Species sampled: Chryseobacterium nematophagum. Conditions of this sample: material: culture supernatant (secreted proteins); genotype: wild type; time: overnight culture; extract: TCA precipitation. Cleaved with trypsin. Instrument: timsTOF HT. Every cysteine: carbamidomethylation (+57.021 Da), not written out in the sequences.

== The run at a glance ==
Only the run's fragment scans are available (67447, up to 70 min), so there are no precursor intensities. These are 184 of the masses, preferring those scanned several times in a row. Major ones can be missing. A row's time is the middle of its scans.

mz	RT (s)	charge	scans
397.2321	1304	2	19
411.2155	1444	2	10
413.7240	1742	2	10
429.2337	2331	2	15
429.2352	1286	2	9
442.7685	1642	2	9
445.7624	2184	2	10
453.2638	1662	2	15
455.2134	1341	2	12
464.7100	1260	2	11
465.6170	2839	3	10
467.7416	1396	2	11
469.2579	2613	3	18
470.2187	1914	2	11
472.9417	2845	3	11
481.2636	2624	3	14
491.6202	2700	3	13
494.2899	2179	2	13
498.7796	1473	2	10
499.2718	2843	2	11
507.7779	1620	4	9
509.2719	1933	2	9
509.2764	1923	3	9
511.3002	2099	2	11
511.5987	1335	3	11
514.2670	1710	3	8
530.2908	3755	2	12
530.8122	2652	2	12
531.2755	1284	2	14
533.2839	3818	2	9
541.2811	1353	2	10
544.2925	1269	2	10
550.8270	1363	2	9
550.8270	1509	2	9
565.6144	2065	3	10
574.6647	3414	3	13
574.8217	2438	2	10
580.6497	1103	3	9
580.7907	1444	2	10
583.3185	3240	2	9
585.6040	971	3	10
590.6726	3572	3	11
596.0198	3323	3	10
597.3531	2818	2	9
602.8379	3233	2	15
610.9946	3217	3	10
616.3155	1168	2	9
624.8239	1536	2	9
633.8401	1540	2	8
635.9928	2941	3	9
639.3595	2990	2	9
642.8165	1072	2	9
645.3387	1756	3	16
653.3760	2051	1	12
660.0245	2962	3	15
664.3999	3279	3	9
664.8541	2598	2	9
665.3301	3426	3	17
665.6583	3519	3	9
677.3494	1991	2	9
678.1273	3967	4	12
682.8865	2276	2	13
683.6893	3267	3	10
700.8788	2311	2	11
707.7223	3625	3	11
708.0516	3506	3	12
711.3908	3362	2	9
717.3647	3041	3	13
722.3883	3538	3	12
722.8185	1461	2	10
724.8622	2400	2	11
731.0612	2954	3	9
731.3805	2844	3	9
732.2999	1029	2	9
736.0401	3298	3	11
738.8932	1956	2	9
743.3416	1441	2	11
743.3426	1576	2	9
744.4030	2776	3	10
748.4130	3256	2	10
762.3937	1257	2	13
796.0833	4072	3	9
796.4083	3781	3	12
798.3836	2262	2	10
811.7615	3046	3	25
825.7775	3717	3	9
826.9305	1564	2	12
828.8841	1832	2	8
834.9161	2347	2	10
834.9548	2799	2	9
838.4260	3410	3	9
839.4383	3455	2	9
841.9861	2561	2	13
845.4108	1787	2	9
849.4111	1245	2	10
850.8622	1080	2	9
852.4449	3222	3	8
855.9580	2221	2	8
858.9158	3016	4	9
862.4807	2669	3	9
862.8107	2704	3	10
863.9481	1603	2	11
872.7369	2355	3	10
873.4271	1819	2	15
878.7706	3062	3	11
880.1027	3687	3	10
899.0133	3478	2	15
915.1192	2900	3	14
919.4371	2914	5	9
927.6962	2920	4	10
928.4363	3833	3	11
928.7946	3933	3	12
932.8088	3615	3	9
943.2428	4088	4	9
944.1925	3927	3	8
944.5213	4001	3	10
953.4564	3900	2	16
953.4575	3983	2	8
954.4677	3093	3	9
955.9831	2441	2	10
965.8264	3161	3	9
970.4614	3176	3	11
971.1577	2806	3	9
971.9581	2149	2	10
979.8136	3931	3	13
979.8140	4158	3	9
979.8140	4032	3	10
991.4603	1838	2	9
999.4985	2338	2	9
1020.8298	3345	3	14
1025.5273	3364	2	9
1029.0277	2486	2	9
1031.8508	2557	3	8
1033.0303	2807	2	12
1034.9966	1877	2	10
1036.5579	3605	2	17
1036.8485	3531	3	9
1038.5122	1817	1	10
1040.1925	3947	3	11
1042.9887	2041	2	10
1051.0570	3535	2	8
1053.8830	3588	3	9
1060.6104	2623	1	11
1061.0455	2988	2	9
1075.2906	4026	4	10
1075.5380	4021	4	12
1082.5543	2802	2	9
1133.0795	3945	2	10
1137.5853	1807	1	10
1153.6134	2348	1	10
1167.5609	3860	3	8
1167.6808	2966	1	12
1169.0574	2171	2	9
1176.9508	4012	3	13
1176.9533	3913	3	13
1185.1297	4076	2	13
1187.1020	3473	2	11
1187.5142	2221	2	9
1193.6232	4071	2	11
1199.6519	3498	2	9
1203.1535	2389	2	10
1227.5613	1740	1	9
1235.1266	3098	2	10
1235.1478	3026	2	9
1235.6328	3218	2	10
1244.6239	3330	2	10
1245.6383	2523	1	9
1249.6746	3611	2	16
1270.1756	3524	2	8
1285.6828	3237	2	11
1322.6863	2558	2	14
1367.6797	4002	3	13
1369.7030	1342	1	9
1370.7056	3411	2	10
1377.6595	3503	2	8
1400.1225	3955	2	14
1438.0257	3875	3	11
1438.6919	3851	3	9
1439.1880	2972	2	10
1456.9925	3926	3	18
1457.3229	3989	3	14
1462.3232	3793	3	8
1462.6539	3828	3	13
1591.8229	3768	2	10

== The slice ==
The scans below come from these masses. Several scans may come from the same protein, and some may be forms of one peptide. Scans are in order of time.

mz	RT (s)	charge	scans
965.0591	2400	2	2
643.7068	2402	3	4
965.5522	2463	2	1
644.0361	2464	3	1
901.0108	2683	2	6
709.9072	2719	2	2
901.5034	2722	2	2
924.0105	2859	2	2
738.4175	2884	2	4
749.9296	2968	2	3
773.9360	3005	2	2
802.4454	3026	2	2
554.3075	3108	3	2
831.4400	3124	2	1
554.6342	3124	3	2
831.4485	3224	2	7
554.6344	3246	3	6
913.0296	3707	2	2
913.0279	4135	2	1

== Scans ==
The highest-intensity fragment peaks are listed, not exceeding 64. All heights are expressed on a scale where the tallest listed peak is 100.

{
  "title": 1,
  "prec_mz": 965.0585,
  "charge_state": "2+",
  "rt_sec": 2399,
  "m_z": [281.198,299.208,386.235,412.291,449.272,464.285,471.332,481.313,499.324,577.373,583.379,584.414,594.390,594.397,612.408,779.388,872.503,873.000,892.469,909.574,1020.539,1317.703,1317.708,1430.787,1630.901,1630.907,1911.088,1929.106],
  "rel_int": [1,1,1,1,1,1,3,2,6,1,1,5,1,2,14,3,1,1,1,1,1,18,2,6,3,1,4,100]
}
Best hit: GKISILPSLQLSQDSSKK
Match probability: 99%
Protein: DUF4403 family protein (D1632_02545, A0A3M7LI18)
Explained peaks: 1929.106 = parent+, 1317.703 = y(12)+, 612.408 = b(6)+, 499.324 = b(5)+, 1430.787 = y(13)+, 584.414 = a(6)+, 1630.901 = y(15)+, 779.388 = y(7)+, 471.332 = a(5)+, 594.397 = b(6)-H2O+, 481.313 = b(5)-H2O+, 449.272 = y(4)+, 873.000 = y(16)++ iso1, 299.208 = b(3)+, 1020.539 = y(9)+, 892.469 = y(8)+, 281.198 = b(3)-H2O+, 872.503 = y(16)++, 909.574 = b(9)+

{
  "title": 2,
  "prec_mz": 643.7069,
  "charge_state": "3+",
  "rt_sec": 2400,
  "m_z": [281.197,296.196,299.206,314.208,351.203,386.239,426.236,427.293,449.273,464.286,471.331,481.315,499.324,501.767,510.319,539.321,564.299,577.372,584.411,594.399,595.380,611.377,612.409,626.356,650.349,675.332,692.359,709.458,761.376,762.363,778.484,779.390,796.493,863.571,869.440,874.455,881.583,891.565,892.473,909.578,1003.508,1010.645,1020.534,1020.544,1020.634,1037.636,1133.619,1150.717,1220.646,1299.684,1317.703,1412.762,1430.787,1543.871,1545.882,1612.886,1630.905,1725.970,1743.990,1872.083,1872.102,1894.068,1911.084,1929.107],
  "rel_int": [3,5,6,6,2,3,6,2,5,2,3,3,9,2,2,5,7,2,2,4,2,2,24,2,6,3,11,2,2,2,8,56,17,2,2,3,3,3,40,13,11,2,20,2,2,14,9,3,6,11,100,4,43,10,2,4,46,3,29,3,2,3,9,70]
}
The same neutral mass as scan 1, in a different charge state and at about the same time. Shared peaks include that scan's b(9)+, y(4)+, y(7)+, y(8)+, y(9)+, y(12)+, y(13)+ and y(15)+.
Best hit: GKISILPSLQLSQDSSKK
Match probability: 99%
Protein: DUF4403 family protein (D1632_02545, A0A3M7LI18)
Explained peaks: 1317.703 = y(12)+, 1929.107 = parent+, 779.390 = y(7)+, 1630.905 = y(15)+, 1430.787 = y(13)+, 892.473 = y(8)+, 1743.990 = y(16)+, 612.409 = b(6)+, 1020.534 = y(9)+, 796.493 = b(8)+, 1037.636 = b(10)+, 909.578 = b(9)+, 1003.508 = y(9)-NH3+, 1299.684 = y(12)-H2O+, 692.359 = y(6)+, 1543.871 = y(14)+, 1133.619 = y(10)+, 499.324 = b(5)+, 778.484 = b(8)-H2O+, 564.299 = y(5)+, 314.208 = internal ISI, 1220.646 = y(11)+, 650.349 = y(12)-H2O++, 426.236 = internal PSLQ, 299.206 = b(3)+, 449.273 = y(4)+, 539.321 = internal PSLQL, 296.196 = internal ISI-H2O, 594.399 = b(6)-H2O+, 1612.886 = y(15)-H2O+, 1872.083 = y(17)+, 1150.717 = b(11)+, 881.583 = a(9)+, 891.565 = b(9)-H2O+, 386.239 = b(4)+, 281.197 = b(3)-H2O+, 1725.970 = y(16)-H2O+, 675.332 = y(6)-NH3+, 481.315 = b(5)-H2O+, 471.331 = a(5)+, 761.376 = y(7)-H2O+, 427.293 = internal ISIL, 709.458 = b(7)+, 584.411 = a(6)+, 762.363 = y(7)-NH3+, 626.356 = internal PSLQLS, 510.319 = b(10)-H2O++, 595.380 = b(6)-NH3+, 501.767 = y(9)-H2O++

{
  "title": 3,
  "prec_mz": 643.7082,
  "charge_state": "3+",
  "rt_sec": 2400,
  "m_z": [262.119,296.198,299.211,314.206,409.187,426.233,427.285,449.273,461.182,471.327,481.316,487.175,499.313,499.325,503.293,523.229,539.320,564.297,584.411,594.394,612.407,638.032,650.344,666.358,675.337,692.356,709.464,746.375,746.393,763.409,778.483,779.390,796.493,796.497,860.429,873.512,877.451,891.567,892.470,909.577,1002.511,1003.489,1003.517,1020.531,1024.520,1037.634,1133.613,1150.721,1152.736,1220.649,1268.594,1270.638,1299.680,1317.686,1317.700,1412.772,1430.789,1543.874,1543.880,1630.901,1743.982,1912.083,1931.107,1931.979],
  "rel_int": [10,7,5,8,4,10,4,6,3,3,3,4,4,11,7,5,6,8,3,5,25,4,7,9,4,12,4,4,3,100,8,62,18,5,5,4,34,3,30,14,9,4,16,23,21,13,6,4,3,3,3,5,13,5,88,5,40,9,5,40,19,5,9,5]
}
The same neutral mass as scan 1, in a different charge state and at about the same time. Recurring here: that scan's b(9)+, y(4)+, y(7)+, y(8)+, y(9)+, y(12)+, y(13)+ and y(15)+.
Best hit: GKISILPSLQLSQDSSKK
Match probability: 99%
Protein: DUF4403 family protein (D1632_02545, A0A3M7LI18)
Explained peaks: 1317.700 = y(12)+, 779.390 = y(7)+, 1630.901 = y(15)+, 1430.789 = y(13)+, 892.470 = y(8)+, 612.407 = b(6)+, 1020.531 = y(9)+, 1743.982 = y(16)+, 796.493 = b(8)+, 1003.517 = y(9)-NH3+, 909.577 = b(9)+, 1037.634 = b(10)+, 1299.680 = y(12)-H2O+, 692.356 = y(6)+, 499.325 = b(5)+, 426.233 = internal PSLQ, 1002.511 = y(9)-H2O+, 1543.874 = y(14)+, 564.297 = y(5)+, 314.206 = internal ISI, 778.483 = b(8)-H2O+, 650.344 = y(12)-H2O++, 296.198 = internal ISI-H2O, 1133.613 = y(10)+, 539.320 = internal PSLQL, 449.273 = y(4)+, 299.211 = b(3)+, 1412.772 = y(13)-H2O+, 594.394 = b(6)-H2O+, 1150.721 = b(11)+, 638.032 = parent-NH3+++, 675.337 = y(6)-NH3+, 709.464 = b(7)+, 471.327 = a(5)+, 481.316 = b(5)-H2O+, 1220.649 = y(11)+, 584.411 = a(6)+, 891.567 = b(9)-H2O+
Probably co-isolated: FNFNPYQTVR, charge 2, m/z 643.32; its peaks: 262.119 = b(2)+, 409.187 = b(3)+, 503.293 = y(4)+, 523.229 = b(4)+, 666.358 = y(5)+, 763.409 = y(6)+, 877.451 = y(7)+, 1024.520 = y(8)+

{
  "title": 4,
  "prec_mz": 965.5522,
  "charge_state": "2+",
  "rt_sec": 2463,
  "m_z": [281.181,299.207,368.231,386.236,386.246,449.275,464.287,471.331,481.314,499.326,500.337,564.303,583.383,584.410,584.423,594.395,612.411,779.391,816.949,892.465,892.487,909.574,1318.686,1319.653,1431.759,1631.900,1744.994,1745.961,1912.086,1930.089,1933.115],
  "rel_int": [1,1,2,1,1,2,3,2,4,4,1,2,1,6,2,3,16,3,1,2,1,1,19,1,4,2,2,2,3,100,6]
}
Against scan 3, this peptide measures about 0.99 Da heavier. Shared peaks include that scan's b(3)+, b(5)+, b(6)+, b(9)+, y(4)+, y(5)+, y(7)+ and y(8)+. Shifted by that mass: that scan's y(12)+ to 1318.686, y(13)+ to 1431.759, y(15)+ to 1631.900, y(16)+ to 1744.994.
Best hit: GKISILPSLQ(deam)LSQDSSKK
Match probability: 98%
Protein: DUF4403 family protein (D1632_02545, A0A3M7LI18)
Explained peaks: 1930.089 = parent+, 1318.686 = y(12)+, 612.411 = b(6)+, 584.410 = a(6)+, 1431.759 = y(13)+, 499.326 = b(5)+, 481.314 = b(5)-H2O+, 594.395 = b(6)-H2O+, 779.391 = y(7)+, 892.465 = y(8)+, 471.331 = a(5)+, 1631.900 = y(15)+, 1744.994 = y(16)+, 368.231 = b(4)-H2O+, 564.303 = y(5)+, 449.275 = y(4)+, 909.574 = b(9)+, 892.487 = b(17)++, 386.236 = b(4)+, 299.207 = b(3)+

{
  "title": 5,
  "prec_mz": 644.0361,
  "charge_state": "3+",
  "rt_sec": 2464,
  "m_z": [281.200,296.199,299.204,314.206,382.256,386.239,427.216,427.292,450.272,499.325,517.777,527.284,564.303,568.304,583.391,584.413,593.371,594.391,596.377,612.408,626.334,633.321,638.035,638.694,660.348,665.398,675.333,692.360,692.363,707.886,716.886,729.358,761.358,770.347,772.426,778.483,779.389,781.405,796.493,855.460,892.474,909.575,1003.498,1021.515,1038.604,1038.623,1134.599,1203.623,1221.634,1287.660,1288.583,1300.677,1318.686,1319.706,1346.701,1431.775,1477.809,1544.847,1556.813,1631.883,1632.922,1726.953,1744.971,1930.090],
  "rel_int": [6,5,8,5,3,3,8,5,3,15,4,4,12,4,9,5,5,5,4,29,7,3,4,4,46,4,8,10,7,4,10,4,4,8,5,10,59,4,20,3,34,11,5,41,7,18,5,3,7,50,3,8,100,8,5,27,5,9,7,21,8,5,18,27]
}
Same neutral mass as scan 4, at another charge and at about the same time. Recurring here: that scan's b(9)+, y(5)+, y(7)+, y(8)+, y(12)+, y(13)+, y(15)+ and y(16)+.
Best hit: GKISILPSLQ(deam)LSQDSSKK
Match probability: 99%
Protein: DUF4403 family protein (D1632_02545, A0A3M7LI18)
Explained peaks: 1318.686 = y(12)+, 779.389 = y(7)+, 1021.515 = y(9)+, 892.474 = y(8)+, 612.408 = b(6)+, 1930.090 = parent+, 1431.775 = y(13)+, 1631.883 = y(15)+, 796.493 = b(8)+, 1038.623 = b(10)+, 1744.971 = y(16)+, 499.325 = b(5)+, 564.303 = y(5)+, 909.575 = b(9)+, 692.360 = y(6)+, 778.483 = b(8)-H2O+, 1544.847 = y(14)+, 1300.677 = y(12)-H2O+, 299.204 = b(3)+, 675.333 = y(6)-NH3+, 427.216 = internal PSLQ(deam), 1221.634 = y(11)+, 281.200 = b(3)-H2O+, 584.413 = a(6)+, 427.292 = internal ISIL, 314.206 = internal ISI, 1726.953 = y(16)-H2O+, 296.199 = internal ISI-H2O, 1134.599 = y(10)+, 1003.498 = y(9)-H2O+, 638.035 = parent-H2O+++, 386.239 = b(4)+, 1203.623 = y(11)-H2O+

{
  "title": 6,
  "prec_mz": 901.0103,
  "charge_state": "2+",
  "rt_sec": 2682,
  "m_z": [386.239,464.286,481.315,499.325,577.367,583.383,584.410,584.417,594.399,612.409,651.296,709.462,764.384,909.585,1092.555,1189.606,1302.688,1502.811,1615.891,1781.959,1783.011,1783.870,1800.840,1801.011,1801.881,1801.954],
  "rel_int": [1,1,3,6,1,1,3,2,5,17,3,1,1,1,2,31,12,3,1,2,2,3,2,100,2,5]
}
Against scan 2, the neutral mass is about 128.09 Da lighter. The peaks in common include that scan's b(4)+, b(5)+, b(6)+, b(7)+ and b(9)+. Shifted by that mass: that scan's y(7)+ to 651.296 (y(6)+ here), y(8)+ to 764.384 (y(7)+ here), y(11)+ to 1092.555 (y(10)+ here), y(12)+ to 1189.606 (y(11)+ here), y(13)+ to 1302.688 (y(12)+ here).
Best hit: GKISILPSLQLSQDSSK
Match probability: 99%
Protein: DUF4403 family protein (D1632_02545, A0A3M7LI18)
Explained peaks: 1801.011 = parent+, 1189.606 = y(11)+, 612.409 = b(6)+, 1302.688 = y(12)+, 499.325 = b(5)+, 594.399 = b(6)-H2O+, 651.296 = y(6)+, 1502.811 = y(14)+, 481.315 = b(5)-H2O+, 584.417 = a(6)+, 1092.555 = y(10)+, 1615.891 = y(15)+, 386.239 = b(4)+, 764.384 = y(7)+, 909.585 = b(9)+, 709.462 = b(7)+

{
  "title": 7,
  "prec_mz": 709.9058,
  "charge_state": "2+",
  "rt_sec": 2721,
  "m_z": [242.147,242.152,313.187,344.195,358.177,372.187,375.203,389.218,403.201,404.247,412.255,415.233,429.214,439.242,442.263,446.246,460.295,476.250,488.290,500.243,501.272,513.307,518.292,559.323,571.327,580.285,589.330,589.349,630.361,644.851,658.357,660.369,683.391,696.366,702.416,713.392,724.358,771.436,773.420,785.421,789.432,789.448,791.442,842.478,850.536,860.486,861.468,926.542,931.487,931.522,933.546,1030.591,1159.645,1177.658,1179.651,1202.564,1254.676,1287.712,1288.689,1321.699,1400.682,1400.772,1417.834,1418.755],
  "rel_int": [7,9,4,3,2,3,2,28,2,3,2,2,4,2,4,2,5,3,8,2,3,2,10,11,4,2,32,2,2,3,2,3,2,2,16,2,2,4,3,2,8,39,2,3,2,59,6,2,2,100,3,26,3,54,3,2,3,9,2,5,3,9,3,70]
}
Best hit: LQFVAASIANSGLK
Match probability: 99%
Protein: DUF4403 family protein (D1632_02545, A0A3M7LI18)
Explained peaks: 931.522 = y(10)+, 860.486 = y(9)+, 1177.658 = y(12)+, 789.448 = y(8)+, 589.330 = y(6)+, 389.218 = b(3)+, 1030.591 = y(11)+, 702.416 = y(7)+, 559.323 = b(5)+, 518.292 = y(5)+, 242.152 = b(2)+, 1287.712 = y(13)-H2O+, 488.290 = b(4)+, 460.295 = a(4)+, 771.436 = y(8)-H2O+, 842.478 = y(9)-H2O+, 404.247 = y(4)+, 372.187 = internal NSGL, 1254.676 = b(13)-H2O+, 644.851 = y(13)-NH3++, 501.272 = y(5)-NH3+, 1159.645 = y(12)-H2O+, 630.361 = b(6)+, 1288.689 = y(13)-NH3+, 375.203 = internal QFV

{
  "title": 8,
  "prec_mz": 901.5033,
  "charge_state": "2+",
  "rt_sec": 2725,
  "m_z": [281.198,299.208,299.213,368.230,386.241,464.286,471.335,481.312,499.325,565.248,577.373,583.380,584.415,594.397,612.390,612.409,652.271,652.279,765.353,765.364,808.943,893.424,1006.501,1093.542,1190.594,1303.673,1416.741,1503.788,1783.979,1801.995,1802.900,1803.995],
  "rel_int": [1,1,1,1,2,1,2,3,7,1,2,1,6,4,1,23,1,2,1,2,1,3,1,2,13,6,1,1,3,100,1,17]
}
Compared with scan 6, this peptide measures about 0.99 Da heavier. Shared peaks include scan 6's b(4)+, b(5)+ and b(6)+. Moved by the same mass: scan 6's y(6)+ to 652.279, y(7)+ to 765.364, y(10)+ to 1093.542, y(11)+ to 1190.594, y(12)+ to 1303.673.
Best hit: GKISILPSLQLSQ(deam)DSSK
Match probability: 95%
Protein: DUF4403 family protein (D1632_02545, A0A3M7LI18)
Explained peaks: 1801.995 = parent+, 612.409 = b(6)+, 1190.594 = y(11)+, 499.325 = b(5)+, 1303.673 = y(12)+, 584.415 = a(6)+, 594.397 = b(6)-H2O+, 481.312 = b(5)-H2O+, 893.424 = y(8)+, 386.241 = b(4)+, 1093.542 = y(10)+, 765.364 = y(7)+, 652.279 = y(6)+, 299.208 = b(3)+, 1503.788 = y(14)+, 808.943 = y(15)++, 281.198 = b(3)-H2O+, 368.230 = b(4)-H2O+, 1006.501 = y(9)+, 565.248 = y(5)+

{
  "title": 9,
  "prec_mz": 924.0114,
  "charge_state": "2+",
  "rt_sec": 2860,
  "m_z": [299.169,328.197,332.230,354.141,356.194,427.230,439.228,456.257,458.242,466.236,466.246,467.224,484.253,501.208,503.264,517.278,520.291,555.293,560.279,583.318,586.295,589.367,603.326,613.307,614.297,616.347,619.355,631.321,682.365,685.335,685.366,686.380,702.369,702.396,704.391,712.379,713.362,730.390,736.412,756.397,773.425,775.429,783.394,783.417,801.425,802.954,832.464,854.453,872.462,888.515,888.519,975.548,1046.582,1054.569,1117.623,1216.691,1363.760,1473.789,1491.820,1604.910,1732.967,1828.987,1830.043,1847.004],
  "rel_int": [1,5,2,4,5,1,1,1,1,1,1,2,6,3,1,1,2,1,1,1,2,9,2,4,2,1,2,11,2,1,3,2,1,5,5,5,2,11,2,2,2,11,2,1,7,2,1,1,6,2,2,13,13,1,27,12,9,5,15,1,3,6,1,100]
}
Best hit: GGAGLQFVAASIAN(deam)SGLKGK
Match probability: 99%
Protein: DUF4403 family protein (D1632_02545, A0A3M7LI18)
Explained peaks: 1847.004 = parent+, 1117.623 = y(12)+, 1491.820 = y(15)+, 975.548 = y(10)+, 1046.582 = y(11)+, 1216.691 = y(13)+, 631.321 = b(7)+, 775.429 = y(8)+, 730.390 = b(8)+, 589.367 = y(6)+, 1363.760 = y(14)+, 801.425 = b(9)+, 872.462 = b(10)+, 484.253 = b(6)+, 328.197 = a(5)+, 704.391 = y(7)+, 356.194 = b(5)+, 702.396 = a(8)+, 712.379 = b(8)-H2O+, 613.307 = b(7)-H2O+, 1732.967 = y(18)+, 888.515 = y(9)+, 332.230 = y(3)+, 686.380 = y(7)-H2O+, 467.224 = b(6)-NH3+, 713.362 = b(8)-NH3+, 802.954 = y(16)++, 603.326 = a(7)+, 614.297 = b(7)-NH3+, 1604.910 = y(16)+, 299.169 = internal GLQ, 783.417 = b(9)-H2O+, 1054.569 = b(12)-H2O+, 854.453 = b(10)-H2O+, 466.246 = b(6)-H2O+, 456.257 = a(6)+

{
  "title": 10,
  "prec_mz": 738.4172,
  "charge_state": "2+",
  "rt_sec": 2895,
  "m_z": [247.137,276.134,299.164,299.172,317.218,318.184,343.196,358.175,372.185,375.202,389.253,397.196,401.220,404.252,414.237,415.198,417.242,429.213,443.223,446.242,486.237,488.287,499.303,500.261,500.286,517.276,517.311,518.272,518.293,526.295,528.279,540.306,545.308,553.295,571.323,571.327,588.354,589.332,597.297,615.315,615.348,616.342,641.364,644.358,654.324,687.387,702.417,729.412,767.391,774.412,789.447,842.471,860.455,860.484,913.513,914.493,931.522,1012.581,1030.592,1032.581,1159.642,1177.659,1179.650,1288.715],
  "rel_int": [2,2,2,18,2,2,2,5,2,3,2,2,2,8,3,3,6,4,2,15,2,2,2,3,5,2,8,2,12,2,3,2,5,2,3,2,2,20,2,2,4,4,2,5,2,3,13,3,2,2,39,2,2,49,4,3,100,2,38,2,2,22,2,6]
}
Against scan 7, this peptide measures about 57.02 Da heavier. Recurring here: scan 7's y(5)+, y(6)+, y(7)+, y(8)+, y(9)+, y(10)+, y(11)+ and y(12)+. Shifted by that mass: scan 7's b(2)+ to 299.172 (b(3)+ here), b(3)+ to 446.242 (b(4)+ here), b(4)+ to 545.308 (b(5)+ here), b(5)+ to 616.342 (b(6)+ here), b(6)+ to 687.387 (b(7)+ here).
Best hit: GLQFVAASIANSGLK
Match probability: 99%
Protein: DUF4403 family protein (D1632_02545, A0A3M7LI18)
Explained peaks: 931.522 = y(10)+, 860.484 = y(9)+, 789.447 = y(8)+, 1030.592 = y(11)+, 1177.659 = y(12)+, 589.332 = y(6)+, 299.172 = b(3)+, 446.242 = b(4)+, 702.417 = y(7)+, 518.293 = y(5)+, 517.311 = a(5)+, 404.252 = y(4)+, 644.358 = y(13)-H2O++, 500.286 = y(5)-H2O+, 545.308 = b(5)+, 913.513 = y(10)-H2O+, 429.213 = b(4)-NH3+, 616.342 = b(6)+, 729.412 = parent-H2O++, 375.202 = internal QFV, 528.279 = b(5)-NH3+, 914.493 = y(10)-NH3+, 687.387 = b(7)+, 571.323 = y(6)-H2O+, 588.354 = a(6)+, 774.412 = b(8)+, 488.287 = internal LQFV, 842.471 = y(9)-H2O+, 1159.642 = y(12)-H2O+, 343.196 = y(7)-NH3++, 317.218 = y(3)+, 372.185 = internal NSGL, 318.184 = internal FVA, 276.134 = internal QF, 1012.581 = y(11)-H2O+

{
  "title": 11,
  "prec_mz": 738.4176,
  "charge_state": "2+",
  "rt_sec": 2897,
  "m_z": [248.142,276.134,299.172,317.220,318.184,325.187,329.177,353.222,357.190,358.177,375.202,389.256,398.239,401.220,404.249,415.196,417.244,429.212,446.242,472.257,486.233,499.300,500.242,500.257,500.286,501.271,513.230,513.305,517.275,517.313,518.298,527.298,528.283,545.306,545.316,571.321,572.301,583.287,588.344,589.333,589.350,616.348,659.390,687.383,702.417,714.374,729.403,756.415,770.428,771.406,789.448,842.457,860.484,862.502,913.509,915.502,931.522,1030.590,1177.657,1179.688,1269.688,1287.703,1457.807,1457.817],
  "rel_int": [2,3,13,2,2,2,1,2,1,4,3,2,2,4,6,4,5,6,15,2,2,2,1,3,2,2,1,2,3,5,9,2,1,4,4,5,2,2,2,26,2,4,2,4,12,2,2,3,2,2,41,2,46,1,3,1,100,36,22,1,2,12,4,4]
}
Same precursor as scan 10 and at about the same time. Shared peaks include that scan's y(5)+, y(6)+, y(7)+, y(8)+, y(9)+, y(10)+, y(11)+ and y(12)+.
Best hit: GLQFVAASIANSGLK
Match probability: 99%
Protein: DUF4403 family protein (D1632_02545, A0A3M7LI18)
Explained peaks: 931.522 = y(10)+, 860.484 = y(9)+, 789.448 = y(8)+, 1030.590 = y(11)+, 589.333 = y(6)+, 1177.657 = y(12)+, 446.242 = b(4)+, 299.172 = b(3)+, 702.417 = y(7)+, 1287.703 = y(13)-H2O+, 518.298 = y(5)+, 404.249 = y(4)+, 429.212 = b(4)-NH3+, 517.313 = a(5)+, 571.321 = y(6)-H2O+, 687.383 = b(7)+, 545.306 = b(5)+, 616.348 = b(6)+, 375.202 = internal QFV, 913.509 = y(10)-H2O+, 276.134 = internal QF, 756.415 = b(8)-H2O+, 500.286 = y(5)-H2O+, 572.301 = y(6)-NH3+, 318.184 = internal FVA, 729.403 = parent-H2O++, 527.298 = b(5)-H2O+, 501.271 = y(5)-NH3+, 317.220 = y(3)+, 248.142 = internal QF-CO, 659.390 = a(7)+, 528.283 = b(5)-NH3+

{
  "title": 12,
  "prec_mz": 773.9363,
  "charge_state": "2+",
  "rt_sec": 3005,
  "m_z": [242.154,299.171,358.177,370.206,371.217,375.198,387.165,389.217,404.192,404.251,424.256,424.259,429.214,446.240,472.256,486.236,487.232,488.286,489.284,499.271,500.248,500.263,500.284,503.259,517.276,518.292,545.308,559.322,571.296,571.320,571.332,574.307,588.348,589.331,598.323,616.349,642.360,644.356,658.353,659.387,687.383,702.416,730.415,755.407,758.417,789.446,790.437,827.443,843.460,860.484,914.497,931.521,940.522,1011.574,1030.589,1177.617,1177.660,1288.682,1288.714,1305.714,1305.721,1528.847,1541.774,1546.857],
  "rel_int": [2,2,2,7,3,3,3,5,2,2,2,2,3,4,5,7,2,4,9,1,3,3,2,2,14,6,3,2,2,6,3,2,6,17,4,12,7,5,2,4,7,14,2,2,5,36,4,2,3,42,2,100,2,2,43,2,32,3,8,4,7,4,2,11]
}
Relative to scan 11, this peptide measures about 71.04 Da heavier. Shared peaks include scan 11's y(5)+, y(6)+, y(7)+, y(8)+, y(9)+, y(10)+, y(11)+ and y(12)+. Shifted by that mass: scan 11's b(3)+ to 370.206 (b(4)+ here), b(4)+ to 517.276 (b(5)+ here), b(5)+ to 616.349 (b(6)+ here), b(6)+ to 687.383 (b(7)+ here), b(7)+ to 758.417 (b(8)+ here).
Best hit: AGLQFVAASIANSGLK
Match probability: 99%
Protein: DUF4403 family protein (D1632_02545, A0A3M7LI18)
Explained peaks: 931.521 = y(10)+, 1030.589 = y(11)+, 860.484 = y(9)+, 789.446 = y(8)+, 1177.660 = y(12)+, 589.331 = y(6)+, 702.416 = y(7)+, 517.276 = b(5)+, 616.349 = b(6)+, 1546.857 = parent+, 489.284 = a(5)+, 370.206 = b(4)+, 687.383 = b(7)+, 588.348 = a(6)+, 571.320 = y(6)-H2O+, 518.292 = y(5)+, 389.217 = internal LQF, 644.356 = y(13)-H2O++, 758.417 = b(8)+, 659.387 = a(7)+, 446.240 = internal GLQF, 1305.714 = y(13)+, 488.286 = internal LQFV, 1288.682 = y(13)-NH3+, 500.248 = b(5)-NH3+, 843.460 = y(9)-NH3+, 940.522 = b(10)-H2O+, 404.251 = y(4)+, 242.154 = b(3)+, 827.443 = b(9)-H2O+, 500.284 = y(5)-H2O+, 914.497 = y(10)-NH3+, 299.171 = internal GLQ, 499.271 = b(5)-H2O+

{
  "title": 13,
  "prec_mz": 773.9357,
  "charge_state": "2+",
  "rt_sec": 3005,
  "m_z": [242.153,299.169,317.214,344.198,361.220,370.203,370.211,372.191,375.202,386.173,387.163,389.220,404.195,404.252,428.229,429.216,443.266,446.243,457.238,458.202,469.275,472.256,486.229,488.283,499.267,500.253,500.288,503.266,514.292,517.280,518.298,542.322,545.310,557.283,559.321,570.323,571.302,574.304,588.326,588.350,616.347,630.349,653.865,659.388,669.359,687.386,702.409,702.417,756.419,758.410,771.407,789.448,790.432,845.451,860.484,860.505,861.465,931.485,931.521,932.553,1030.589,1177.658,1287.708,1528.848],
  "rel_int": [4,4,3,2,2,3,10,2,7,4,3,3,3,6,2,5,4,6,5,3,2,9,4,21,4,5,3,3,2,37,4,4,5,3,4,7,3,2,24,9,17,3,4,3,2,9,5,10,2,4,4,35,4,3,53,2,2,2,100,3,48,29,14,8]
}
Same precursor as scan 12 and at about the same time. Recurring here: scan 12's y(4)+, y(5)+, y(7)+, y(8)+, y(9)+, y(10)+, y(11)+ and y(12)+.
Best hit: AGLQFVAASIANSGLK
Match probability: 99%
Protein: DUF4403 family protein (D1632_02545, A0A3M7LI18)
Explained peaks: 931.521 = y(10)+, 860.484 = y(9)+, 1030.589 = y(11)+, 517.280 = b(5)+, 789.448 = y(8)+, 1177.658 = y(12)+, 616.347 = b(6)+, 1287.708 = y(13)-H2O+, 702.417 = y(7)+, 370.211 = b(4)+, 588.350 = a(6)+, 687.386 = b(7)+, 375.202 = internal QFV, 446.243 = internal GLQF, 404.252 = y(4)+, 500.253 = b(5)-NH3+, 299.169 = internal GLQ, 758.410 = b(8)+, 499.267 = b(5)-H2O+, 242.153 = b(3)+, 518.298 = y(5)+, 659.388 = a(7)+, 317.214 = y(3)+, 500.288 = y(5)-H2O+, 389.220 = internal LQF, 845.451 = b(9)+, 372.191 = internal NSGL

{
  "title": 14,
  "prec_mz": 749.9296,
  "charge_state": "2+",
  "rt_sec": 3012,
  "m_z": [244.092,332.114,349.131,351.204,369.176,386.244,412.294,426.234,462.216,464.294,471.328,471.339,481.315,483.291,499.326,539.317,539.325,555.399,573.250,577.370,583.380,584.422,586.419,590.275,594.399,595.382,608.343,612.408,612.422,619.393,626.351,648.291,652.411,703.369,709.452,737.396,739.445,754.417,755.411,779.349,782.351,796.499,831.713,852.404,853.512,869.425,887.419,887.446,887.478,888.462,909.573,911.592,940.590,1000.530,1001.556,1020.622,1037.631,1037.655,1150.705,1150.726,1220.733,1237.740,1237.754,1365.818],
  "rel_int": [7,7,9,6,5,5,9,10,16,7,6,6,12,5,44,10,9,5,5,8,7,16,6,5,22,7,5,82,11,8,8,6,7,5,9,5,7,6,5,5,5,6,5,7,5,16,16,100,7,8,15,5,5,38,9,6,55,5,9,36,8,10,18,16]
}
Compared with scan 6, this peptide measures about 302.16 Da lighter. Shared peaks include that scan's b(4)+, b(5)+, b(6)+, b(7)+ and b(9)+. Moved by the same mass: that scan's y(6)+ to 349.131 (y(3)+ here), y(7)+ to 462.216 (y(4)+ here), y(11)+ to 887.446 (y(8)+ here), y(12)+ to 1000.530 (y(9)+ here).
Best hit: GKISILPSLQLSQD
Match probability: 99%
Protein: DUF4403 family protein (D1632_02545, A0A3M7LI18)
Explained peaks: 887.446 = y(8)+, 612.408 = b(6)+, 1037.631 = b(10)+, 499.326 = b(5)+, 1000.530 = y(9)+, 1150.726 = b(11)+, 594.399 = b(6)-H2O+, 1237.754 = b(12)+, 869.425 = y(8)-H2O+, 1365.818 = b(13)+, 462.216 = y(4)+, 909.573 = b(9)+, 481.315 = b(5)-H2O+, 539.317 = internal PSLQL, 426.234 = internal PSLQ, 709.452 = b(7)+, 349.131 = y(3)+, 1220.733 = b(12)-NH3+, 626.351 = internal PSLQLS, 332.114 = y(3)-NH3+, 595.382 = b(6)-NH3+, 244.092 = y(2)-H2O+, 471.328 = a(5)+, 1020.622 = b(10)-NH3+, 796.499 = b(8)+, 386.244 = b(4)+, 590.275 = y(5)+, 703.369 = y(6)+, 573.250 = y(5)-NH3+

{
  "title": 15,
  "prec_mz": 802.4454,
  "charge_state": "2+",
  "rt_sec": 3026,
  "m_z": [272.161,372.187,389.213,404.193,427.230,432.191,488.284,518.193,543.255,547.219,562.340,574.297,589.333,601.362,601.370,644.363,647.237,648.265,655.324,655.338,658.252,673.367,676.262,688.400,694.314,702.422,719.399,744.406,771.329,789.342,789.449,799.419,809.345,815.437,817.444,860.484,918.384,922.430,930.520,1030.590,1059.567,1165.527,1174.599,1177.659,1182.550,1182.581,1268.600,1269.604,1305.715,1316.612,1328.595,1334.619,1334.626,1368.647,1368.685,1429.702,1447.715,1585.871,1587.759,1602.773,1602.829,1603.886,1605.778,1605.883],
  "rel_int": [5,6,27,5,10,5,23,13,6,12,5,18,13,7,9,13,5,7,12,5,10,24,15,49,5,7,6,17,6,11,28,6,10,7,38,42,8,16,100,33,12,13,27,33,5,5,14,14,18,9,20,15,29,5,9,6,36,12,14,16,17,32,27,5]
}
Relative to scan 12, this peptide measures about 57.02 Da heavier. The peaks in common include scan 12's y(6)+, y(7)+, y(8)+, y(9)+, y(11)+, y(12)+ and y(13)+. Moved by the same mass: that scan's b(4)+ to 427.230 (b(5)+ here), b(5)+ to 574.297 (b(6)+ here), b(6)+ to 673.367 (b(7)+ here), b(7)+ to 744.406 (b(8)+ here), b(8)+ to 815.437 (b(9)+ here).
Best hit: GAGLQFVAASIANSGLK
Match probability: 99%
Protein: DUF4403 family protein (D1632_02545, A0A3M7LI18)
Explained peaks: 860.484 = y(9)+, 1030.590 = y(11)+, 1177.659 = y(12)+, 1603.886 = parent+, 789.449 = y(8)+, 673.367 = b(7)+, 488.284 = internal LQFV, 1305.715 = y(13)+, 574.297 = b(6)+, 744.406 = b(8)+, 589.333 = y(6)+, 644.363 = y(13)-H2O++, 427.230 = b(5)+, 815.437 = b(9)+, 702.422 = y(7)+, 372.187 = internal NSGL, 272.161 = internal ASI

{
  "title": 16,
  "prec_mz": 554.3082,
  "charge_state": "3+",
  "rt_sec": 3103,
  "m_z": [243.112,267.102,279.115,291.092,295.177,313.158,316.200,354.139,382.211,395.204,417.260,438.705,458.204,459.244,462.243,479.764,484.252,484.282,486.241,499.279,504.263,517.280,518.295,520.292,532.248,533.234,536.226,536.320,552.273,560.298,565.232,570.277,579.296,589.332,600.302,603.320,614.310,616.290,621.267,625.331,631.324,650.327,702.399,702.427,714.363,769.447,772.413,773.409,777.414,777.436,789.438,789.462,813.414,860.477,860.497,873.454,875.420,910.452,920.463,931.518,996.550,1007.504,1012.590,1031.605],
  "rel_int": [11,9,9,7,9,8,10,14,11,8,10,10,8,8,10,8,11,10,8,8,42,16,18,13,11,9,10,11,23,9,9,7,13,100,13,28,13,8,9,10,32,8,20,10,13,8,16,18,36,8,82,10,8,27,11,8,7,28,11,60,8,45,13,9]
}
Relative to scan 15, this peptide measures about 57.03 Da heavier. Shared peaks include scan 15's y(6)+, y(7)+, y(8)+ and y(9)+. Moved by the same mass: that scan's b(5)+ to 484.252 (b(6)+ here), b(6)+ to 631.324 (b(7)+ here).
Best hit: GGAGLQFVAASIANSGLK
Match probability: 99%
Protein: DUF4403 family protein (D1632_02545, A0A3M7LI18)
Explained peaks: 589.332 = y(6)+, 789.438 = y(8)+, 931.518 = y(10)+, 631.324 = b(7)+, 860.477 = y(9)+, 518.295 = y(5)+, 772.413 = y(8)-NH3+, 1012.590 = y(11)-H2O+, 484.252 = b(6)+, 243.112 = b(4)+, 702.427 = y(7)+

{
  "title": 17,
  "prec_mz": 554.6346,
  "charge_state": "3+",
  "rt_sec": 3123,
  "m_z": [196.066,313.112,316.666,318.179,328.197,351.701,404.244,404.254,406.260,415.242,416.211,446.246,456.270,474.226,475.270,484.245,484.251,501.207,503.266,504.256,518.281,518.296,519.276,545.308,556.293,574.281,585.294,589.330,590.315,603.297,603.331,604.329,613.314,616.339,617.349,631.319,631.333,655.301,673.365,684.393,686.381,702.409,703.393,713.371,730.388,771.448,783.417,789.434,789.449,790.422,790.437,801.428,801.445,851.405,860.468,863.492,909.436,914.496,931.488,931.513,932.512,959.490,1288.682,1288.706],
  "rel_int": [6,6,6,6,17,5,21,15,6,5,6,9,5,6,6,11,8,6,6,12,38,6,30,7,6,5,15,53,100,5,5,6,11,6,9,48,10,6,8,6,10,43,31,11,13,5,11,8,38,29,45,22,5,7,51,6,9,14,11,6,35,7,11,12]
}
Compared with scan 16, the neutral mass is about 0.98 Da heavier. The peaks in common include scan 16's b(6)+ and b(7)+. Shifted by that mass: scan 16's y(5)+ to 519.276, y(6)+ to 590.315, y(7)+ to 703.393, y(10)+ to 932.512.
Best hit: GGAGLQFVAASIAN(deam)SGLK
Match probability: 90%
Next best: GGAGLQFVAASIANSGLK picked at isotope +1, 5%
Protein: DUF4403 family protein (D1632_02545, A0A3M7LI18)
Explained peaks under the best match: 590.315 = y(6)+, 631.319 = b(7)+, 790.437 = y(8)+, 932.512 = y(10)+, 703.393 = y(7)+, 519.276 = y(5)+, 801.428 = b(9)+, 404.254 = y(4)+, 914.496 = y(10)-H2O+, 730.388 = b(8)+, 1288.682 = y(13)-H2O+, 613.314 = b(7)-H2O+, 713.371 = b(8)-NH3+, 783.417 = b(9)-H2O+, 686.381 = y(7)-NH3+, 484.251 = b(6)+, 959.490 = b(11)+, 318.179 = internal FVA

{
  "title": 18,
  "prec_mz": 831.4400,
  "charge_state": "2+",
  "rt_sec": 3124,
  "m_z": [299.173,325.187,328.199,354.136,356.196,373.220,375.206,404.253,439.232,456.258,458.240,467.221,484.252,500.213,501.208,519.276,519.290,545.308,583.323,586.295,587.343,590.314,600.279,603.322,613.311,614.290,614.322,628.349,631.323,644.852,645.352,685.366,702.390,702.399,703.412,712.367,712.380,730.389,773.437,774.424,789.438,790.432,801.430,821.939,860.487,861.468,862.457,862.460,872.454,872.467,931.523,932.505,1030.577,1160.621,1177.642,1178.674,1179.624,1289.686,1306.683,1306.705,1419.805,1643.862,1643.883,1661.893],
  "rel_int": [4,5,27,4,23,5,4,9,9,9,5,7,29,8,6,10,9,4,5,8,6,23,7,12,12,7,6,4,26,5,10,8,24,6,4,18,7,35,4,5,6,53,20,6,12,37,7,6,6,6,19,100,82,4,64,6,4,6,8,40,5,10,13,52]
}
Same neutral mass as scan 17, in a different charge state and at about the same time. Shared peaks include that scan's b(7)+, b(8)+, b(9)+, y(4)+, y(5)+, y(6)+, y(8)+ and y(10)+.
Best hit: GGAGLQFVAASIAN(deam)SGLK
Match probability: 90%
Protein: DUF4403 family protein (D1632_02545, A0A3M7LI18)
Explained peaks: 932.505 = y(10)+, 790.432 = y(8)+, 1661.893 = parent+, 1306.705 = y(13)+, 861.468 = y(9)+, 730.389 = b(8)+, 484.252 = b(6)+, 328.199 = a(5)+, 631.323 = b(7)+, 590.314 = y(6)+, 356.196 = b(5)+, 801.430 = b(9)+, 603.322 = a(7)+, 613.311 = b(7)-H2O+, 645.352 = y(13)-NH3++, 519.276 = y(5)+, 404.253 = y(4)+, 456.258 = a(6)+, 614.290 = b(7)-NH3+, 712.380 = b(8)-H2O+, 467.221 = b(6)-NH3+, 1289.686 = y(13)-NH3+, 702.399 = a(8)+, 872.467 = b(10)+, 458.240 = y(10)-NH3++, 774.424 = y(16)++, 644.852 = y(13)-H2O++, 1419.805 = y(14)+, 1160.621 = y(12)-H2O+, 703.412 = y(7)+, 375.206 = internal QFV, 299.173 = internal GLQ, 773.437 = a(9)+

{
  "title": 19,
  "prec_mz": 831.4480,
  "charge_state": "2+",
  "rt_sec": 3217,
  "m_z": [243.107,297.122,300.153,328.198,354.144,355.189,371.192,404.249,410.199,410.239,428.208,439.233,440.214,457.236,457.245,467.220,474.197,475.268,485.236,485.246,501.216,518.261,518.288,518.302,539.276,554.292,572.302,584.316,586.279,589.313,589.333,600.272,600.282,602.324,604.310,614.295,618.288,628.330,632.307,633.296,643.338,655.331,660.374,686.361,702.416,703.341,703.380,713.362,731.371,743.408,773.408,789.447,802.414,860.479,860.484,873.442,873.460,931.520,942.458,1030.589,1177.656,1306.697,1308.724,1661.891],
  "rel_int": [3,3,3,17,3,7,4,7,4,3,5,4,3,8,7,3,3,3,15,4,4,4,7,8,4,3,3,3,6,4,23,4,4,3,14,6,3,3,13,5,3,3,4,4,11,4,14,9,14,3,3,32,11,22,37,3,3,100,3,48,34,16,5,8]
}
Compared with scan 16, this peptide measures about 0.98 Da heavier. Recurring here: scan 16's b(4)+, y(5)+, y(6)+, y(7)+, y(8)+, y(9)+ and y(10)+. Moved by the same mass: scan 16's b(6)+ to 485.236, b(7)+ to 632.307.
Best hit: GGAGLQ(deam)FVAASIANSGLK
Match probability: 99%
Protein: DUF4403 family protein (D1632_02545, A0A3M7LI18)
Explained peaks: 931.520 = y(10)+, 1030.589 = y(11)+, 860.484 = y(9)+, 1177.656 = y(12)+, 789.447 = y(8)+, 589.333 = y(6)+, 1306.697 = y(13)+, 485.236 = b(6)+, 703.380 = a(8)+, 604.310 = a(7)+, 731.371 = b(8)+, 632.307 = b(7)+, 802.414 = b(9)+, 702.416 = y(7)+, 713.362 = b(8)-H2O+, 1661.891 = parent+, 404.249 = y(4)+, 518.288 = y(5)+, 614.295 = b(7)-H2O+, 371.192 = internal AGLQ(deam), 243.107 = b(4)+, 873.442 = b(10)+, 467.220 = b(6)-H2O+, 572.302 = y(6)-NH3+, 942.458 = b(11)-H2O+, 300.153 = internal GLQ(deam)

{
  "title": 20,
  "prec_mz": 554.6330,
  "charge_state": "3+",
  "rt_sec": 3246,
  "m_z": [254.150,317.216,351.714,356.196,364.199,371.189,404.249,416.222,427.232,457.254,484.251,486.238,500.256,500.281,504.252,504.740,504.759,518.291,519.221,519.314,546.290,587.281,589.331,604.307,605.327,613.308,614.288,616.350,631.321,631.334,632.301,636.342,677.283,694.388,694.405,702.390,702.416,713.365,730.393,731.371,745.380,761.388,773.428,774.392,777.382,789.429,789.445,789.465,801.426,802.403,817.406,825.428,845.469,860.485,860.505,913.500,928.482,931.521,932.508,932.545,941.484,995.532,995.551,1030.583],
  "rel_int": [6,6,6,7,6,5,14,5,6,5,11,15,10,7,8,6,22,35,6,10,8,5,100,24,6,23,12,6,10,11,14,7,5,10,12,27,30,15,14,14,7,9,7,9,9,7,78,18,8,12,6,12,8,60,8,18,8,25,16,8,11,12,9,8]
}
Best hit: GGAGLQFVAASIANSGLK picked at isotope +1
Match probability: 80%
Next best: GGAGLQ(deam)FVAASIANSGLK, 5%
Protein: DUF4403 family protein (D1632_02545, A0A3M7LI18)
Explained peaks under the best match: 589.331 = y(6)+, 789.445 = y(8)+, 860.485 = y(9)+, 518.291 = y(5)+, 702.416 = y(7)+, 702.390 = a(8)+, 931.521 = y(10)+, 613.308 = b(7)-H2O+, 913.500 = y(10)-H2O+, 713.365 = b(8)-NH3+, 404.249 = y(4)+, 730.393 = b(8)+, 614.288 = b(7)-NH3+, 484.251 = b(6)+, 941.484 = b(11)-H2O+, 631.321 = b(7)+, 801.426 = b(9)+, 1030.583 = y(11)+, 356.196 = b(5)+, 773.428 = a(9)+, 500.281 = y(5)-H2O+, 317.216 = y(3)+, 351.714 = y(7)++, 457.254 = y(10)-H2O++

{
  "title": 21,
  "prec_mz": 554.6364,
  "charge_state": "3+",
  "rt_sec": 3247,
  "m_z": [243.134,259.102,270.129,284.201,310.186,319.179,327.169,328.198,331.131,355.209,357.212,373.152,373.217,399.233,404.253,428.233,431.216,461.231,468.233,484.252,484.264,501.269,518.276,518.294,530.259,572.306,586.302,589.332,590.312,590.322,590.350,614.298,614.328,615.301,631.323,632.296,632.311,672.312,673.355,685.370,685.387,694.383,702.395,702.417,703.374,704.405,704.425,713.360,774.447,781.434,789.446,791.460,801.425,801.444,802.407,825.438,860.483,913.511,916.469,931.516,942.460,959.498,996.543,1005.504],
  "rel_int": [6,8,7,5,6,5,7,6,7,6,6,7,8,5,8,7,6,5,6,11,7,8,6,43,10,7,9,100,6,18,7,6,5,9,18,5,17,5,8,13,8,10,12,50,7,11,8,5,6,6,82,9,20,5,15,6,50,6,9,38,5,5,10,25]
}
Best hit: GGAGLQFVAASIANSGLK picked at isotope +1
Match probability: 70%
Next best: GGAGLQ(deam)FVAASIANSGLK, 15%
Protein: DUF4403 family protein (D1632_02545, A0A3M7LI18), if the peptide is right
Explained peaks under the best match: 589.332 = y(6)+, 789.446 = y(8)+, 702.417 = y(7)+, 860.483 = y(9)+, 518.294 = y(5)+, 931.516 = y(10)+, 801.425 = b(9)+, 631.323 = b(7)+, 484.252 = b(6)+, 615.301 = b(7)-NH3+ iso1, 404.253 = y(4)+, 259.102 = internal NSG, 501.269 = y(5)-NH3+, 685.387 = y(7)-NH3+, 572.306 = y(6)-NH3+, 913.511 = y(10)-H2O+, 614.298 = b(7)-NH3+, 959.498 = b(11)+, 713.360 = b(8)-NH3+, 942.460 = b(11)-NH3+

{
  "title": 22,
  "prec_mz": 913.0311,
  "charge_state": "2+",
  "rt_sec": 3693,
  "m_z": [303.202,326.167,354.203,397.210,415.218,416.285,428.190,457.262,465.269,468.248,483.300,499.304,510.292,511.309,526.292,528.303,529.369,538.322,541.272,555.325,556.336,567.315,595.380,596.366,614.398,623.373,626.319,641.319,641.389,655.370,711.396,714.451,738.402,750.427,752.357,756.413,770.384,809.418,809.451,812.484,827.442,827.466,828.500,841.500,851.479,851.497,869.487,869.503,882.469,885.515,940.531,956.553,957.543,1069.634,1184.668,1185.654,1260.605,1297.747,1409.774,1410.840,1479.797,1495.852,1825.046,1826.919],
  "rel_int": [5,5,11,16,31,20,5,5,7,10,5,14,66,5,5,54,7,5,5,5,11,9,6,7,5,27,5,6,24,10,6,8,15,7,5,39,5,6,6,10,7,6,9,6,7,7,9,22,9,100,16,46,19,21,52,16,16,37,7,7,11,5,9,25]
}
Best hit: AELTLIDIAGNANLLVGK
Match probability: 99%
Protein: DUF4403 family protein (D1632_02545, A0A3M7LI18)
Explained peaks: 885.515 = y(9)+, 510.292 = b(5)-H2O+, 528.303 = b(5)+, 1184.668 = y(12)+, 956.553 = y(10)+, 756.413 = b(7)+, 1297.747 = y(13)+, 415.218 = b(4)+, 623.373 = b(6)-H2O+, 641.389 = b(6)+, 869.503 = b(8)+, 1069.634 = y(11)+, 416.285 = y(4)+, 940.531 = b(9)+, 397.210 = b(4)-H2O+, 738.402 = b(7)-H2O+, 828.500 = y(8)+, 1825.046 = parent+, 714.451 = y(7)+, 851.479 = b(8)-H2O+, 529.369 = y(5)+, 1410.840 = y(14)+, 1409.774 = b(14)+, 841.500 = a(8)+, 457.262 = internal ELTL, 303.202 = y(3)+

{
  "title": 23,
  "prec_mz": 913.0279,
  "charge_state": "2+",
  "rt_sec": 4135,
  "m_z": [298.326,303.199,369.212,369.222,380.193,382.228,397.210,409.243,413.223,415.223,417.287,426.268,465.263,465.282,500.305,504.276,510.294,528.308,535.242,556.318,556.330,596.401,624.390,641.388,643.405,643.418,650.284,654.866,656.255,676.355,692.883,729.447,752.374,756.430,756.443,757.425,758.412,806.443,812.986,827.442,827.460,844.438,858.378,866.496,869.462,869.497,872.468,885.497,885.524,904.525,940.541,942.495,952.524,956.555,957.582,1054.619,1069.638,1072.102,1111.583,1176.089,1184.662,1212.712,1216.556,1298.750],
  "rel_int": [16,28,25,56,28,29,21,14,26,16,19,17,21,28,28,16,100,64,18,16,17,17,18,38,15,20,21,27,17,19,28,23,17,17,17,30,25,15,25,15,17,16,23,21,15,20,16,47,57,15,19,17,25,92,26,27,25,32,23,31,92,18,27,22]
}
Same precursor as scan 22, but 7 min later. Recurring here: scan 22's b(6)+, b(8)+, b(9)+, y(3)+, y(9)+, y(10)+, y(11)+ and y(12)+.
Best hit: AELTLIDIAGNANLLVGK
Match probability: 99%
Protein: DUF4403 family protein (D1632_02545, A0A3M7LI18)
Explained peaks: 510.294 = b(5)-H2O+, 956.555 = y(10)+, 1184.662 = y(12)+, 528.308 = b(5)+, 885.524 = y(9)+, 641.388 = b(6)+, 500.305 = a(5)+, 303.199 = y(3)+, 812.986 = y(16)++, 1069.638 = y(11)+, 1111.583 = b(11)+, 397.210 = b(4)-H2O+, 643.418 = y(6)+, 869.497 = b(8)+, 940.541 = b(9)+, 756.443 = y(15)++, 415.223 = b(4)+, 904.525 = parent-NH3++

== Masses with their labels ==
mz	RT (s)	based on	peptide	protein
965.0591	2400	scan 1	GKISILPSLQLSQDSSKK	DUF4403 family protein (A0A3M7LI18)
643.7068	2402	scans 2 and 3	GKISILPSLQLSQDSSKK	DUF4403 family protein (A0A3M7LI18)
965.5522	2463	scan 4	GKISILPSLQ(deam)LSQDSSKK	DUF4403 family protein (A0A3M7LI18)
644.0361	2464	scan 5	GKISILPSLQ(deam)LSQDSSKK	DUF4403 family protein (A0A3M7LI18)
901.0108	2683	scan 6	GKISILPSLQLSQDSSK	DUF4403 family protein (A0A3M7LI18)
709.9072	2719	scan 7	LQFVAASIANSGLK	DUF4403 family protein (A0A3M7LI18)
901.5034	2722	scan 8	GKISILPSLQLSQ(deam)DSSK	DUF4403 family protein (A0A3M7LI18)
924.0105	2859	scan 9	GGAGLQFVAASIAN(deam)SGLKGK	DUF4403 family protein (A0A3M7LI18)
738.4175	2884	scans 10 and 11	GLQFVAASIANSGLK	DUF4403 family protein (A0A3M7LI18)
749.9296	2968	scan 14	GKISILPSLQLSQD	DUF4403 family protein (A0A3M7LI18)
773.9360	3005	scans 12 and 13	AGLQFVAASIANSGLK	DUF4403 family protein (A0A3M7LI18)
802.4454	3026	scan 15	GAGLQFVAASIANSGLK	DUF4403 family protein (A0A3M7LI18)
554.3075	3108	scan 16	GGAGLQFVAASIANSGLK	DUF4403 family protein (A0A3M7LI18)
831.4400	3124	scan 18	GGAGLQFVAASIAN(deam)SGLK	DUF4403 family protein (A0A3M7LI18)
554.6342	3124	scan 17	GGAGLQFVAASIAN(deam)SGLK	DUF4403 family protein (A0A3M7LI18)
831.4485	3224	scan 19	GGAGLQ(deam)FVAASIANSGLK	DUF4403 family protein (A0A3M7LI18)
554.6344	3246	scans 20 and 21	GGAGLQFVAASIANSGLK picked at isotope +1 (uncertain)	DUF4403 family protein (A0A3M7LI18)
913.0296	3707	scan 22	AELTLIDIAGNANLLVGK	DUF4403 family protein (A0A3M7LI18)
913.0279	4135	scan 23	AELTLIDIAGNANLLVGK	DUF4403 family protein (A0A3M7LI18)

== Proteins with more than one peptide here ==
- Scans 1, 2, 3, 4, 5, 6, 7, 8, 9, 10, 11, 12, 13, 14, 15, 16, 17, 18, 19, 20, 22 and 23: 10 peptides of DUF4403 family protein (D1632_02545, A0A3M7LI18). These scans cover residues 314-331 and 364-399 of its 443 residues. Scan 21 may belong here too.